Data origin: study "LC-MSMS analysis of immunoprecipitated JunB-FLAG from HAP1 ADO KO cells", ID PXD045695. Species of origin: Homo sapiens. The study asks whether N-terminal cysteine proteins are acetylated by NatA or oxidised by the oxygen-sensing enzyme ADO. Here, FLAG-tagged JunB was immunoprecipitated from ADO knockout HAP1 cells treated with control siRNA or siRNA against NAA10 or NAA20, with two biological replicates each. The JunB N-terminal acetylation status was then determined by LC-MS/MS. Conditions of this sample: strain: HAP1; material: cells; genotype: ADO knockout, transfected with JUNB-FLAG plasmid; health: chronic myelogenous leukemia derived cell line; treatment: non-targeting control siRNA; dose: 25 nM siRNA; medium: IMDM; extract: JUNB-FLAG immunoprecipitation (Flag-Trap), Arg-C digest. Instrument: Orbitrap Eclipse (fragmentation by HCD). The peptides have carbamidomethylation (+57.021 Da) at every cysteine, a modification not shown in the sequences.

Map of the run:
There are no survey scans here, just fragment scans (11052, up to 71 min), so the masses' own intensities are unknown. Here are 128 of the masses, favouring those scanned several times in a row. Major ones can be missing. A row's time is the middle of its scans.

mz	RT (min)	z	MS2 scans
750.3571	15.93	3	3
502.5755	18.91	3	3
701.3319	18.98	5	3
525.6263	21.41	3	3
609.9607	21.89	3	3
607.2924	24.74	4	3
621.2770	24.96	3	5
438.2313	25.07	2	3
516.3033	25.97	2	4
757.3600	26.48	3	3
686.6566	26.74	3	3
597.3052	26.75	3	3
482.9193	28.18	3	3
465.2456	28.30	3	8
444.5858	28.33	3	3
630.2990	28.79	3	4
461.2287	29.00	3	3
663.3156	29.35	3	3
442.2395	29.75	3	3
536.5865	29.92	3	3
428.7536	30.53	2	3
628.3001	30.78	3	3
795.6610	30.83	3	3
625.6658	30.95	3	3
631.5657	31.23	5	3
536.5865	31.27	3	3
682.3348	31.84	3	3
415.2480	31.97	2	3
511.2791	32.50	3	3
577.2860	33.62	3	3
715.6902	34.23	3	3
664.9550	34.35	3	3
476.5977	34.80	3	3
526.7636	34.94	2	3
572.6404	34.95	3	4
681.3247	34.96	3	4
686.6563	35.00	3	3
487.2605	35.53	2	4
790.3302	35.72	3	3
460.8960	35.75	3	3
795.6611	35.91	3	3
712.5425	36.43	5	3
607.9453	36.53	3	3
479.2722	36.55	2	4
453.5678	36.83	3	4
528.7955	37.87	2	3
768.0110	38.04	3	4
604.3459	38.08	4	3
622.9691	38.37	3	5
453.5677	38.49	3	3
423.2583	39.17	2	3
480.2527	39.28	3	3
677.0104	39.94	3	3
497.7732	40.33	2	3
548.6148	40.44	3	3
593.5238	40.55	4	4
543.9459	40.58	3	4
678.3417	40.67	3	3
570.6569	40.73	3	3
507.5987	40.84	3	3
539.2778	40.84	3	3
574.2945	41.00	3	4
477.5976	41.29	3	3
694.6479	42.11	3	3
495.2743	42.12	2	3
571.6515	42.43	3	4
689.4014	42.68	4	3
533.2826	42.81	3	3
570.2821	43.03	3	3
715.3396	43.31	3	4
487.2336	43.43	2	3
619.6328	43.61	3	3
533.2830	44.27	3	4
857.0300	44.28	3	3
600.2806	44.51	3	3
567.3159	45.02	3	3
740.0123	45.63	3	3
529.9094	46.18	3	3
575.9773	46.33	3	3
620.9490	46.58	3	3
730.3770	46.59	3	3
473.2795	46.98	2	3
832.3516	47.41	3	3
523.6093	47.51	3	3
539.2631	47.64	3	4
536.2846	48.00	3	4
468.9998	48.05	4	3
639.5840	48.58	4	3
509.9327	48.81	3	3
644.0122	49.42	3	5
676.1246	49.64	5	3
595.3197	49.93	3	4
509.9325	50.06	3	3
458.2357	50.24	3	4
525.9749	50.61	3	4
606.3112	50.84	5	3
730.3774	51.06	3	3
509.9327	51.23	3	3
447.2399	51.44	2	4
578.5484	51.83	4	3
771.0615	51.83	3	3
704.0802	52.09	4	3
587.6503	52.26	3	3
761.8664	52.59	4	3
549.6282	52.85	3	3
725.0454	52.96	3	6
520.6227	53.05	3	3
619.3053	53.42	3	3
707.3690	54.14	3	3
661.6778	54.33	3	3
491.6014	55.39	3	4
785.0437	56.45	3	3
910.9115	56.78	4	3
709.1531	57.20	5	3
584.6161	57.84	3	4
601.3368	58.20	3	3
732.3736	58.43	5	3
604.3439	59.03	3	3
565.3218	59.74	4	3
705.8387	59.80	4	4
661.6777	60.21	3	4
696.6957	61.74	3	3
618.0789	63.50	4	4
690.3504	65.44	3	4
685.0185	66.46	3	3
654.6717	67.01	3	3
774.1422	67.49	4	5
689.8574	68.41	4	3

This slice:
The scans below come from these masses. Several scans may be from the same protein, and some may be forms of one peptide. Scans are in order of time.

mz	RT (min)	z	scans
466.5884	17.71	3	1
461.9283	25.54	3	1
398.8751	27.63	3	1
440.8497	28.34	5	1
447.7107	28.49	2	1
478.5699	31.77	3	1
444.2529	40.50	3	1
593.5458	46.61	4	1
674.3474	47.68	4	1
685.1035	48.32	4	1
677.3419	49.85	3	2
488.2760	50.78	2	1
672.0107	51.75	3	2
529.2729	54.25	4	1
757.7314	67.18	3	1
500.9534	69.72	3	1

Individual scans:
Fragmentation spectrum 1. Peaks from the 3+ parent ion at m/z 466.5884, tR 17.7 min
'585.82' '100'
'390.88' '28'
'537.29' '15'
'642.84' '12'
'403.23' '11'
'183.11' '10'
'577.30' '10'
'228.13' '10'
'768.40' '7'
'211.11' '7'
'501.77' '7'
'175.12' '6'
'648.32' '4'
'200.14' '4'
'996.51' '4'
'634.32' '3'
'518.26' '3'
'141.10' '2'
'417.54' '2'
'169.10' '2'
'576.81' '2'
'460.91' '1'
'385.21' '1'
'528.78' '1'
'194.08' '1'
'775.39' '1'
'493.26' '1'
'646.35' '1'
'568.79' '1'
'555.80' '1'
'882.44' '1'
First choice: LNPAAREKDVER, 99%
Source protein: Serine/arginine-rich splicing factor 5 (SRSF5, Q13243)
Ions assigned:
- y10^2+, 585.82
- y10^3+, 390.88
- y9^2+, 537.29
- y11^2+, 642.84
- y3, 403.23
- y10-NH3^2+, 577.30
- b2, 228.13
- b2-NH3, 211.11
- y8^2+, 501.77
- y1, 175.12
- a2, 200.14
- y11-NH3^2+, 634.32
- y4, 518.26
- internal PA-CO, 141.10
- internal PA, 169.10
- y10-H2O^2+, 576.81
- precursor-NH3^3+, 460.91
- y9-NH3^2+, 528.78
- y6, 775.39
- y8-NH3^2+, 493.26
- y5, 646.35

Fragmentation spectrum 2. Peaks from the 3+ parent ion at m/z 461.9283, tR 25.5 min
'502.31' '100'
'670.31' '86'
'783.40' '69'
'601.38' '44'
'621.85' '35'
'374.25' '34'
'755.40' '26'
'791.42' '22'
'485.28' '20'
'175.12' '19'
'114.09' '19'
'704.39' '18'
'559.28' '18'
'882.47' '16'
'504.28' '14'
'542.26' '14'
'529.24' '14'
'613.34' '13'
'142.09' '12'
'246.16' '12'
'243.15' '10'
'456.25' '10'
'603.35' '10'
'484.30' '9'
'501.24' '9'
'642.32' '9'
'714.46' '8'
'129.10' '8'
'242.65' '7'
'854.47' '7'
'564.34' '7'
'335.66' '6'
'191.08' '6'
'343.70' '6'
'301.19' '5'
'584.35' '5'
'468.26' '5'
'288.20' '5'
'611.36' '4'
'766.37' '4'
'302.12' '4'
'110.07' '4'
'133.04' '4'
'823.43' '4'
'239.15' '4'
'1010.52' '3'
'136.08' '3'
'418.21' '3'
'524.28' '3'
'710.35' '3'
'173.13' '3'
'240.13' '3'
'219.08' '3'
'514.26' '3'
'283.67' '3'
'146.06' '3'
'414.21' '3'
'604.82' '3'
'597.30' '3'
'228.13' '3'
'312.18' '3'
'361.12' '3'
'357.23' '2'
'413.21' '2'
First choice: (ac)-VDREQLVQKAR, 99%
Source protein: 14-3-3 protein gamma (YWHAG, P61981)
Ions assigned:
- y4, 502.31
- b5, 670.31
- b6, 783.40
- y5, 601.38
- y10^2+, 621.85
- y3, 374.25
- a6, 755.40
- y4-NH3, 485.28
- y1, 175.12
- a1, 114.09
- b7, 882.47
- b4, 542.26
- internal DREQ, 529.24
- y10-NH3^2+, 613.34
- b1, 142.09
- y2, 246.16
- y4-NH3^2+, 243.15
- precursor-NH3^3+, 456.25
- y4-H2O, 484.30
- a5, 642.32
- y6, 714.46
- a7, 854.47
- y9^2+, 564.34
- b5^2+, 335.66
- y5^2+, 301.19
- y5-NH3, 584.35
- b6-NH3, 766.37
- b8, 1010.52
- a4, 514.26
- internal REQ, 414.21
- internal VQ, 228.13
- y3-NH3, 357.23
- b3, 413.21
Likely co-fragmented peptide: MSTVSELR (2+), giving b2 219.08, y2 288.20, y4 504.28, y5 603.35, y6 704.39, y7 791.42

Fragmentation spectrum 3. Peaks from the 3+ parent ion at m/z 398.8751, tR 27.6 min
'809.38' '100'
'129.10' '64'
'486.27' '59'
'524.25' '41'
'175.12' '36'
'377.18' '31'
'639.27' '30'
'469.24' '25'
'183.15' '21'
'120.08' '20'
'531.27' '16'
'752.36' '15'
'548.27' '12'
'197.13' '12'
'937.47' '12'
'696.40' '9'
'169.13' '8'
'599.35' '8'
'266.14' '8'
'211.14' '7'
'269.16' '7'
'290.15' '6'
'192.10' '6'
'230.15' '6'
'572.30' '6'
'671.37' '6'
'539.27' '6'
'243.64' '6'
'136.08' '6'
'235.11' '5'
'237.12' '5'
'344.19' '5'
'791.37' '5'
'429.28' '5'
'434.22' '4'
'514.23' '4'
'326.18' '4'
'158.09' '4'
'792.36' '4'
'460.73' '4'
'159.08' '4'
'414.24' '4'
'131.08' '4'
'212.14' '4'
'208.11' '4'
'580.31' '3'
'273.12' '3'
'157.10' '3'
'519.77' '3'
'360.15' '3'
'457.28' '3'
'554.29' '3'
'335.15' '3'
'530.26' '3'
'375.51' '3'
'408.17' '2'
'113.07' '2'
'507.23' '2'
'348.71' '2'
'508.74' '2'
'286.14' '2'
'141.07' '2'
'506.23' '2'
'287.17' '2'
First choice: VGTKGLDFSDR, 99%
Source protein: Dynactin subunit 2 (DCTN2, Q13561)
Ions assigned:
- y7, 809.38
- a2, 129.10
- y4, 524.25
- y1, 175.12
- y3, 377.18
- y5, 639.27
- y8^2+, 469.24
- imm F, 120.08
- y6, 752.36
- y10^2+, 548.27
- y8, 937.47
- internal GTK-H2O, 269.16
- y2, 290.15
- a3, 230.15
- b7, 671.37
- y10-H2O^2+, 539.27
- internal FS, 235.11
- internal GTKG, 344.19
- y7-H2O, 791.37
- y1-NH3, 158.09
- y7-NH3, 792.36
- y8-NH3^2+, 460.73
- internal GT, 159.08
- internal KGLD, 414.24
- internal GT-CO, 131.08
- y2-NH3, 273.12
- b2, 157.10
- y9^2+, 519.77
- y3-NH3, 360.15
- internal GLD, 286.14
- internal GT-H2O, 141.07
- y4-H2O, 506.23
- internal GTK, 287.17

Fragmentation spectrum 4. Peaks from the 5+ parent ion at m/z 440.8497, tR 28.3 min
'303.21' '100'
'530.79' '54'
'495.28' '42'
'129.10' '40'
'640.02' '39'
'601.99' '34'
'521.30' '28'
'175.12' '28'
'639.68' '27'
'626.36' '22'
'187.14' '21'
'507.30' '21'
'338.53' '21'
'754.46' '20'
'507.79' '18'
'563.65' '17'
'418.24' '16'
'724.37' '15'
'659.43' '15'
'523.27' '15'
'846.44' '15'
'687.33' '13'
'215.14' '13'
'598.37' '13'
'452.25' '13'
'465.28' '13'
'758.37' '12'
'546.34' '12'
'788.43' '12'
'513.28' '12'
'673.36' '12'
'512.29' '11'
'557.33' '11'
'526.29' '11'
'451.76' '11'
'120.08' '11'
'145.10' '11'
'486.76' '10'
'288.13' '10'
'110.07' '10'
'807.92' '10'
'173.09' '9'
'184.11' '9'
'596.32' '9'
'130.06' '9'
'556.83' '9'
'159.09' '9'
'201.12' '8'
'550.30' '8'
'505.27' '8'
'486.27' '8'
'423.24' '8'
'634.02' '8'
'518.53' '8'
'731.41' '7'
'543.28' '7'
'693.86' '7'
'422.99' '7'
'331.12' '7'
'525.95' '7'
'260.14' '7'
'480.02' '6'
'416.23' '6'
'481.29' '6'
First choice: no reliable match

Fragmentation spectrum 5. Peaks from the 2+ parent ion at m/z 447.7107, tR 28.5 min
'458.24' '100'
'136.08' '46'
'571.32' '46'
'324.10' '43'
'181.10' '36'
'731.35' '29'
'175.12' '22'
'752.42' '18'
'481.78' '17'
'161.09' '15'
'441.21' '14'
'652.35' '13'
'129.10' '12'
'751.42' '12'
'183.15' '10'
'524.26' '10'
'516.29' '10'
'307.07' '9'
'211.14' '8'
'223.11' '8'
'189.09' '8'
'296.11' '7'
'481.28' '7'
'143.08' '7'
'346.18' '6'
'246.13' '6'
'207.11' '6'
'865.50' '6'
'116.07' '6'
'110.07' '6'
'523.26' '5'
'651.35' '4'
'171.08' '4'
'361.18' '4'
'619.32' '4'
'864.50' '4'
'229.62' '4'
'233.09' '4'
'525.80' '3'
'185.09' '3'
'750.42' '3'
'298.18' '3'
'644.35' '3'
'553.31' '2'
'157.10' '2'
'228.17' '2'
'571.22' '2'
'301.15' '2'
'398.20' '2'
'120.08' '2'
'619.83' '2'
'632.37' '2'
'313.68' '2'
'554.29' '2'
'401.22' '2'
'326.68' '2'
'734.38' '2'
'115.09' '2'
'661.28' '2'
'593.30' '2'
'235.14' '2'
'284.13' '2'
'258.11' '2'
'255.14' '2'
First choice: YCIPGER, 99%
Source protein: Exosome complex component CSL4 (EXOSC1, Q9Y3B2)
Ions assigned:
- y4, 458.24
- imm Y, 136.08
- y5, 571.32
- b2, 324.10
- y6, 731.35
- y1, 175.12
- y4-NH3, 441.21
- internal IP-CO, 183.15
- internal IP, 211.14
- a2, 296.11
- y3, 361.18
- y4^2+, 229.62
- y5-H2O, 553.31
- y5-NH3, 554.29
- internal PGE, 284.13

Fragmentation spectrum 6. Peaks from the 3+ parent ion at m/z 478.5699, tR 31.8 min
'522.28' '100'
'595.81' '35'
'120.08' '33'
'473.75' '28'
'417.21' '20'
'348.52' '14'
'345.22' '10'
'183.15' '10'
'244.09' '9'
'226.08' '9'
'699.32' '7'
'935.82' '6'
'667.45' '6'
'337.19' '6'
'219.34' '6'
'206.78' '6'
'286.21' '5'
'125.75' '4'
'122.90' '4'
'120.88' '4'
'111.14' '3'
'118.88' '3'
First choice: ENFPLCGRDVAR, 99%
Source protein: Mitochondrial ribosome-associated GTPase 1 (MTG1, Q9BT17)
Ions assigned:
- y9^2+, 522.28
- y10^2+, 595.81
- imm F, 120.08
- y8^2+, 473.75
- y7^2+, 417.21
- y9^3+, 348.52
- y3, 345.22
- b2, 244.09
- b2-H2O, 226.08
- internal PLCGRD, 699.32
- y6^2+, 337.19

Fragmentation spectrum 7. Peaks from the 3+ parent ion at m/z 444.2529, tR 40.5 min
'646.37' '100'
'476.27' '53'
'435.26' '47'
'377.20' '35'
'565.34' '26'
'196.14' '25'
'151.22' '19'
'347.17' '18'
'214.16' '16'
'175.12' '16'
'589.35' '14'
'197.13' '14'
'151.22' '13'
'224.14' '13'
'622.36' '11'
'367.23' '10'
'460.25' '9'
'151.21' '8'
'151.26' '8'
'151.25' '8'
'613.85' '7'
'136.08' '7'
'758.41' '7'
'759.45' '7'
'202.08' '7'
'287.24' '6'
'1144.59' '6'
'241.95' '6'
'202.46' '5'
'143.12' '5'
First choice: SNSLRLSLIGDR, 95%
Source protein: Protein furry homolog-like (FRYL, O94915)
Ions assigned:
- y10^2+, 565.34
- y3, 347.17
- y1, 175.12
- y11^2+, 622.36
- y4, 460.25
- y11-NH3^2+, 613.85
- b7, 758.41
- b2, 202.08

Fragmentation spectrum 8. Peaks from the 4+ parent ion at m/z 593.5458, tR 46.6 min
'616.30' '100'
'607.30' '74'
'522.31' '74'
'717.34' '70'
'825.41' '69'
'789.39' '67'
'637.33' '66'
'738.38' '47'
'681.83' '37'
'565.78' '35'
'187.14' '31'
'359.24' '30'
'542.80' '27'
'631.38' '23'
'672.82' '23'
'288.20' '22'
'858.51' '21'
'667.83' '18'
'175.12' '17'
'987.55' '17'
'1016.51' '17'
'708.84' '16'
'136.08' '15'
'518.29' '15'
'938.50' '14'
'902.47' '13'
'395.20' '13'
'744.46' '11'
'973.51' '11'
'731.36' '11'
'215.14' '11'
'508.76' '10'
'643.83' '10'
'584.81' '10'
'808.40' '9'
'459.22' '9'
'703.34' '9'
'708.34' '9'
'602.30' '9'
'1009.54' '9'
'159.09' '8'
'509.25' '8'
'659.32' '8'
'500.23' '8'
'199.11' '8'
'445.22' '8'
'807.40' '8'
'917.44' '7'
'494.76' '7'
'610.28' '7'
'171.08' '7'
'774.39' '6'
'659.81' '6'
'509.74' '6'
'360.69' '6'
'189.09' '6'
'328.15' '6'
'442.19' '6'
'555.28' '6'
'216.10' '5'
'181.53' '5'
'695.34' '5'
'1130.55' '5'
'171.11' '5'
First choice: TLQGHGHWVNTMALSTDYALR, 99%
Source protein: Notchless protein homolog 1 (NLE1, Q9NVX2)
Ions assigned:
- b11^2+, 616.30
- b11-H2O^2+, 607.30
- y4, 522.31
- b13^2+, 717.34
- y7, 825.41
- y5, 637.33
- y6, 738.38
- b12^2+, 681.83
- b10^2+, 565.78
- a2, 187.14
- y3, 359.24
- b12-H2O^2+, 672.82
- y2, 288.20
- y1, 175.12
- b9, 1016.51
- b13-NH3^2+, 708.84
- imm Y, 136.08
- y8, 938.50
- b7, 731.36
- b2, 215.14
- b9^2+, 508.76
- b8^2+, 459.22
- b13-H2O^2+, 708.34
- y9, 1009.54
- imm W, 159.09
- y7-H2O, 807.40
- b8, 917.44
- internal ST-H2O, 171.08
- y6-H2O^2+, 360.69
- internal ST, 189.09
- internal NT, 216.10
- b10, 1130.55
Likely co-fragmented peptide: TPENLITEIR (2+), giving b2 199.11, b3 328.15, b4 442.19, y4 518.29, b5 555.28, y5 631.38, y6 744.46, y7 858.51, y8 987.55

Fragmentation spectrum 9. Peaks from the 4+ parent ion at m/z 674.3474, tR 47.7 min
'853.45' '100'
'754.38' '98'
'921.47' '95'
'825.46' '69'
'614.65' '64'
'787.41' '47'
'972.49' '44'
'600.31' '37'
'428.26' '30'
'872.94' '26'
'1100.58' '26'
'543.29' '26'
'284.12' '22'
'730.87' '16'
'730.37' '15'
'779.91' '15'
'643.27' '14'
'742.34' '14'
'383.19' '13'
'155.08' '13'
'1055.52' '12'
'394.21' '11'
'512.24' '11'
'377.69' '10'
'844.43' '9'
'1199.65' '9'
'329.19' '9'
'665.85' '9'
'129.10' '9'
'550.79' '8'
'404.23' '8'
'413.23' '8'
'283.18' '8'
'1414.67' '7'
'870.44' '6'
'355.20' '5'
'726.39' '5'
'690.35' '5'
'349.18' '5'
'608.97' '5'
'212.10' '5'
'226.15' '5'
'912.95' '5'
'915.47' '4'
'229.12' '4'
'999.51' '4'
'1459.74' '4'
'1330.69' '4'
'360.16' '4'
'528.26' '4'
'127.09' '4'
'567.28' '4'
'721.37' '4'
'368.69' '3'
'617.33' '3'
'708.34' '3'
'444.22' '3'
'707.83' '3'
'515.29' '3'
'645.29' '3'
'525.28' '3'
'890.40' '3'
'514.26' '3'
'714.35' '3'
First choice: RTEGVGPGVPGEVEMVKGQPFDVGPR, 99%
Source protein: Mitogen-activated protein kinase 3 (MAPK3, P27361)
Ions assigned:
- b9, 853.45
- b8, 754.38
- y17^2+, 921.47
- a9, 825.46
- y17^3+, 614.65
- y7, 787.41
- y9, 972.49
- b6, 600.31
- y4, 428.26
- y16^2+, 872.94
- y10, 1100.58
- b5, 543.29
- internal PGE, 284.12
- y13^2+ isotope, 730.87
- y13^2+, 730.37
- y14^2+, 779.91
- internal PGEVEM, 643.27
- internal VPGE, 383.19
- internal GP, 155.08
- y7^2+, 394.21
- internal PGEVE, 512.24
- b8^2+, 377.69
- y15^2+, 844.43
- y11, 1199.65
- y3, 329.19
- y12^2+, 665.85
- y10^2+, 550.79
- a8, 726.39
- y6, 690.35
- b7^2+, 349.18
- internal GPG, 212.10
- y17-NH3^2+, 912.95
- y8, 915.47
- internal EV, 229.12
- y19^2+, 999.51
- y13, 1459.74
- y12, 1330.69
- internal VEM, 360.16
- internal GP-CO, 127.09
- y13-H2O^2+, 721.37
- b8-H2O^2+, 368.69
- b4, 444.22
- a5, 515.29
- b5-H2O, 525.28

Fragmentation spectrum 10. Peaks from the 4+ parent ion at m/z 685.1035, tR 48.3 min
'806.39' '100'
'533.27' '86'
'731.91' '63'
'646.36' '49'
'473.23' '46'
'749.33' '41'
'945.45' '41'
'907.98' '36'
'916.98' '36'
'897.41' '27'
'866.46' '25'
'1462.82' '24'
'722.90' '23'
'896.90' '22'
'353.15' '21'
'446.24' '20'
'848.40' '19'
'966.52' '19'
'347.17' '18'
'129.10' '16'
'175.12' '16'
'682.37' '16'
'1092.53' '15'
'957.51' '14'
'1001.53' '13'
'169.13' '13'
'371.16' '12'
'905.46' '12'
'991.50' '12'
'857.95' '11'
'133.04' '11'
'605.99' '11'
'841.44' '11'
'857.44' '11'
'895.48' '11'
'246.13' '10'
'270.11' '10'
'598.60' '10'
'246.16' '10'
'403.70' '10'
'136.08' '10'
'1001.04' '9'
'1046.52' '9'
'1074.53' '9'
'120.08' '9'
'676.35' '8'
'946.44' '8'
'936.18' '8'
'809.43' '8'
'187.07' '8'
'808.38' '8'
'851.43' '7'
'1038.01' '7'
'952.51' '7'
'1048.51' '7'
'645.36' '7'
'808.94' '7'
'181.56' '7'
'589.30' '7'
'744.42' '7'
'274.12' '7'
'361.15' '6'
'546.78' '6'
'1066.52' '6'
First choice: EGKLEHTLARDLVPGDTVCLSVGDR, 99%
Source protein: Calcium-transporting ATPase type 2C member 1 (ATP2C1, P98194)
Ions assigned:
- y7, 806.39
- y5, 533.27
- b13^2+, 731.91
- y6, 646.36
- b17-H2O^2+, 907.98
- b17^2+, 916.98
- b16^2+, 866.46
- b13, 1462.82
- b13-H2O^2+, 722.90
- y4, 446.24
- b18^2+, 966.52
- y3, 347.17
- y1, 175.12
- b12^2+, 682.37
- b18-H2O^2+, 957.51
- internal PGDT, 371.16
- y8, 905.46
- b16-NH3^2+, 857.95
- imm C(cam), 133.04
- internal CL-CO, 246.13
- internal PGD, 270.11
- y7^2+, 403.70
- b19^2+, 1046.52
- b6-H2O, 676.35
- b2, 187.07
- b15^2+, 808.94
- internal CL, 274.12

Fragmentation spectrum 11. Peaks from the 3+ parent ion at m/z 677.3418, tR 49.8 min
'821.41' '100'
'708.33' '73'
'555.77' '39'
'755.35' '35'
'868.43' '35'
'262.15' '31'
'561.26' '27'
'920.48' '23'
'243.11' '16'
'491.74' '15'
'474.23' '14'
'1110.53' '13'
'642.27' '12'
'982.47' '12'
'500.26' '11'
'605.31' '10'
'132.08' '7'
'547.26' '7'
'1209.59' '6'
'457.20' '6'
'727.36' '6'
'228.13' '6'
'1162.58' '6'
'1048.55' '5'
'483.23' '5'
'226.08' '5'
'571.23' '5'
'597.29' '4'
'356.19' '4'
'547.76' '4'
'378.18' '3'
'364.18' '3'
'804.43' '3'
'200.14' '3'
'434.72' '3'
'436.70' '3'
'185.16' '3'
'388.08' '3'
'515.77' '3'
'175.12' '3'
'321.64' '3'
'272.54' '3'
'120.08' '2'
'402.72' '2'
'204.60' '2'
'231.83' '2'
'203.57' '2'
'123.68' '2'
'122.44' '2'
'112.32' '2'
First choice: M(ox)TGHQALINQVLFSPDSR, 99%
Source protein: Notchless protein homolog 1 (NLE1, Q9NVX2)
Ions assigned:
- y7, 821.41
- y6, 708.33
- b10^2+, 555.77
- b7, 755.35
- b8, 868.43
- y2, 262.15
- y5, 561.26
- y8, 920.48
- internal NQ, 243.11
- b9^2+, 491.74
- y4, 474.23
- b10, 1110.53
- b6, 642.27
- b9, 982.47
- b11^2+, 605.31
- b10-NH3^2+, 547.26
- y4-NH3, 457.20
- a7, 727.36
- internal IN, 228.13
- y10, 1162.58
- b9-NH3^2+, 483.23
- b5, 571.23
- internal INQ, 356.19
- b7^2+, 378.18
- b8-CH4SO, 804.43
- internal IN-CO, 200.14
- b8^2+, 434.72
- y9-H2O^2+, 515.77
- y1, 175.12
- b6^2+, 321.64
- imm F, 120.08

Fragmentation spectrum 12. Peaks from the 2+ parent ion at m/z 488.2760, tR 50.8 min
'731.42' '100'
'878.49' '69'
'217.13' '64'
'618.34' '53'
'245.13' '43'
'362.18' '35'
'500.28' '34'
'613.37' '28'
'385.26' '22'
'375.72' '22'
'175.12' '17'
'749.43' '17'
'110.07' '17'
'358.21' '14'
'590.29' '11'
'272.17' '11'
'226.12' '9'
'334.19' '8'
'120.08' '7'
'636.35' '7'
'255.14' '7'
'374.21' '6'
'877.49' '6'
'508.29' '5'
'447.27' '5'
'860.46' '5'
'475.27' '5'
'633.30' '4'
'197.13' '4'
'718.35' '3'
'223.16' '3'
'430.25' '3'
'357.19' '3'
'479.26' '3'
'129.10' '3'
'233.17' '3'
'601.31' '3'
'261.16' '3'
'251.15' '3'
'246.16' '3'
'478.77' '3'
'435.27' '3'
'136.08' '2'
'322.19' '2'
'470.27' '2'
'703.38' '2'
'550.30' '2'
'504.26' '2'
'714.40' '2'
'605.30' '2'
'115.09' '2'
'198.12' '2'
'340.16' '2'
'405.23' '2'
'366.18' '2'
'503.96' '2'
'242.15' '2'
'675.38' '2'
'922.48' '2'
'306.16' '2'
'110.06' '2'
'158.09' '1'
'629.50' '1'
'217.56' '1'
First choice: unknown

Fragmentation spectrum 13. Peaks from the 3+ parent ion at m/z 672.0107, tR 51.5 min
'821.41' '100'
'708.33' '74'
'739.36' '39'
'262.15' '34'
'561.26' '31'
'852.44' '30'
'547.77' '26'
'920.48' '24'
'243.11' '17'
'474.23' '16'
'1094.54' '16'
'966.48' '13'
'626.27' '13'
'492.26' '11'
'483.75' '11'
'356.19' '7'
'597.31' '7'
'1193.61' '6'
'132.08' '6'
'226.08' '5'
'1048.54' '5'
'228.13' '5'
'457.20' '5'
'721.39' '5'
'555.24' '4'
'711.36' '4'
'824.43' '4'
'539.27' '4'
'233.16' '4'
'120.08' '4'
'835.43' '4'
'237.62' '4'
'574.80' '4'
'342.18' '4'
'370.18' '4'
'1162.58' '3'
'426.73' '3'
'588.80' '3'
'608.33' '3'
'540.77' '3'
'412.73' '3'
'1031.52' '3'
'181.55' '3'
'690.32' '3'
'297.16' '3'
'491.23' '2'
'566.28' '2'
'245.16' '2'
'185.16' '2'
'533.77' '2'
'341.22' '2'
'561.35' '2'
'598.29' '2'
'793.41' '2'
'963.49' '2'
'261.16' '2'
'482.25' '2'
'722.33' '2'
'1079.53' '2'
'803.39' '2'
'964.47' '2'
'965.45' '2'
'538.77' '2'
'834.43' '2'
Relative to scan 11, this peptide measures about 15.99 Da lighter. The peaks in common include that scan's y2, y4, y5, y6, y7, y8 and y10. Shifted by that mass, divided by the ion's charge: that scan's b5 to 555.24, b6 to 626.27, b7 to 739.36, b7^2+ to 370.18, b8 to 852.44.
First choice: MTGHQALINQVLFSPDSR, 99%
Source protein: Notchless protein homolog 1 (NLE1, Q9NVX2)
Ions assigned:
- y7, 821.41
- y6, 708.33
- b7, 739.36
- y2, 262.15
- y5, 561.26
- b8, 852.44
- b10^2+, 547.77
- y8, 920.48
- internal NQ, 243.11
- y4, 474.23
- b10, 1094.54
- b9, 966.48
- b6, 626.27
- b9^2+, 483.75
- b11^2+, 597.31
- b11, 1193.61
- y9, 1048.54
- internal IN, 228.13
- y4-NH3, 457.20
- y13-H2O^2+, 721.39
- b5, 555.24
- a7, 711.36
- internal LF-CO, 233.16
- imm F, 120.08
- y4^2+, 237.62
- internal NQV, 342.18
- b7^2+, 370.18
- y10, 1162.58
- b11-NH3^2+, 588.80
- y9-NH3, 1031.52
- y6-H2O, 690.32
- internal LIN, 341.22
- internal LF, 261.16
- b7-NH3, 722.33
- b10-H2O^2+, 538.77
- b8-H2O, 834.43

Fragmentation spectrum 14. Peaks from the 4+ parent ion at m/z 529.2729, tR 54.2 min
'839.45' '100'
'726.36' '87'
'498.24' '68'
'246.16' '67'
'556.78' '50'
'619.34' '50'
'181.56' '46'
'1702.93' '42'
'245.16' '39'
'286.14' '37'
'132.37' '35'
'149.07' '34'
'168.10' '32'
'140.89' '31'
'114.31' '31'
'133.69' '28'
First choice: MQSSLKLVDCIIEVHDAR, 90%
Source protein: Mitochondrial ribosome-associated GTPase 1 (MTG1, Q9BT17)
Ions assigned:
- y7, 839.45
- y6, 726.36
- y4, 498.24
- y2, 246.16
- y9^2+, 556.78

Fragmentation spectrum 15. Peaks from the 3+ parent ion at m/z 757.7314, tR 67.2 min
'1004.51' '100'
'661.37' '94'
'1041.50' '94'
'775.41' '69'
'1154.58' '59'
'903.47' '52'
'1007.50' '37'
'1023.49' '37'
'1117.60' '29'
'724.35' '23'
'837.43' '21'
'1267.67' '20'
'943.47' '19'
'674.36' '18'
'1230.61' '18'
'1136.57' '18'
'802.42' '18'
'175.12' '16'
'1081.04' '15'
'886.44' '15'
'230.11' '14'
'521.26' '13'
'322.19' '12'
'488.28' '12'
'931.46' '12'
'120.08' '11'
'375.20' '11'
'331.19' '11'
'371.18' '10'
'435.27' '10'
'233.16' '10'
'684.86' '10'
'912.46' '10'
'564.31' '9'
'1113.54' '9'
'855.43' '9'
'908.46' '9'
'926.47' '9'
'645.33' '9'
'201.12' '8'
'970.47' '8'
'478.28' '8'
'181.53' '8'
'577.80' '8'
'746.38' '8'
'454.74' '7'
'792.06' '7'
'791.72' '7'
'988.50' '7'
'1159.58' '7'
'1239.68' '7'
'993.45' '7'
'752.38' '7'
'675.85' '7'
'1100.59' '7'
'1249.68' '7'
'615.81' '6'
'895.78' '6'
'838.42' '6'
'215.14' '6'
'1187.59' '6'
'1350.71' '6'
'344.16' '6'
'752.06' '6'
First choice: EPLRMDLADLLTQNPELFR, 99%
Source protein: Ubiquitin/ISG15-conjugating enzyme E2 L6 (UBE2L6, O14933)
Ions assigned:
- y8, 1004.51
- y5, 661.37
- b9, 1041.50
- y6, 775.41
- b10, 1154.58
- y7, 903.47
- b9-H2O, 1023.49
- y9, 1117.60
- b6-H2O, 724.35
- b7-H2O, 837.43
- b11, 1267.67
- b10-H2O, 1136.57
- y1, 175.12
- y7-NH3, 886.44
- internal TQ, 230.11
- b9^2+, 521.26
- y2, 322.19
- imm F, 120.08
- y5^2+, 331.19
- y3, 435.27
- b12^2+, 684.86
- y4, 564.31
- b7, 855.43
- b8-H2O, 908.46
- b8, 926.47
- b4-H2O, 478.28
- b10^2+, 577.80
- b8-H2O^2+, 454.74
- a11, 1239.68
- b12-H2O^2+, 675.85
- internal LT, 215.14
- b12-H2O, 1350.71
- internal TQN, 344.16
- precursor-NH3^3+, 752.06
Likely co-fragmented peptide: LFQLNREVDDLEQWIAER (3+), giving y3 375.20, y4 488.28, y5 674.36, y6 802.42, y7 931.46, b10 1230.61

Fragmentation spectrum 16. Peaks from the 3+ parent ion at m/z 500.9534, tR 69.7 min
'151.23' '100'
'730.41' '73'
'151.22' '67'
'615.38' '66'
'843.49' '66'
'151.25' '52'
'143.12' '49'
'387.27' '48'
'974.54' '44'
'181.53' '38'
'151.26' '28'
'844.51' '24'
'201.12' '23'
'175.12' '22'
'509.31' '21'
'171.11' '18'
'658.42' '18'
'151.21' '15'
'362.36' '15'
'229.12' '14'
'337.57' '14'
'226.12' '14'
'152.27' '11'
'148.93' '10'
First choice: GLLGSVMLDLDVLR, 99%
Source protein: Mitochondrial ribosome-associated GTPase 1 (MTG1, Q9BT17)
Ions assigned:
- y6, 730.41
- y5, 615.38
- y7, 843.49
- a2, 143.12
- y3, 387.27
- y8, 974.54
- internal LD-CO, 201.12
- y1, 175.12
- b6-H2O, 509.31
- b2, 171.11
- internal LD, 229.12

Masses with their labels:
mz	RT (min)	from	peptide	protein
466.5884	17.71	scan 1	LNPAAREKDVER	SRSF5
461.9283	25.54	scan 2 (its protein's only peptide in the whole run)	(ac)-VDREQLVQKAR	YWHAG (rests on one peptide)
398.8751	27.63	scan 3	VGTKGLDFSDR	DCTN2
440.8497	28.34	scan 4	unknown	-
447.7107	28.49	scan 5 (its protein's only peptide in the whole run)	YCIPGER	EXOSC1 (rests on one peptide)
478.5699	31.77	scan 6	ENFPLCGRDVAR	MTG1
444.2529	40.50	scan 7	SNSLRLSLIGDR	FRYL
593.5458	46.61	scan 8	TLQGHGHWVNTMALSTDYALR	NLE1
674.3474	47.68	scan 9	RTEGVGPGVPGEVEMVKGQPFDVGPR	MAPK3
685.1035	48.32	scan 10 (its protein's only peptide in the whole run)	EGKLEHTLARDLVPGDTVCLSVGDR	ATP2C1 (rests on one peptide)
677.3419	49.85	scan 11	M(ox)TGHQALINQVLFSPDSR	NLE1
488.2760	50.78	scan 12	unknown	-
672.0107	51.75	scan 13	MTGHQALINQVLFSPDSR	NLE1
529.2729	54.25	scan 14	MQSSLKLVDCIIEVHDAR	MTG1
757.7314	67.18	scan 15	EPLRMDLADLLTQNPELFR	UBE2L6
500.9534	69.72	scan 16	GLLGSVMLDLDVLR	MTG1

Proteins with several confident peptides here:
- Scans 6, 14 and 16: 3 peptides of Mitochondrial ribosome-associated GTPase 1 (MTG1, Q9BT17). These scans cover residues 18-29, 42-59 and 312-325 of its 334 residues.
- Scans 8, 11 and 13: 2 peptides of Notchless protein homolog 1 (NLE1, Q9NVX2). These scans cover residues 282-302 and 368-385 of its 485 residues.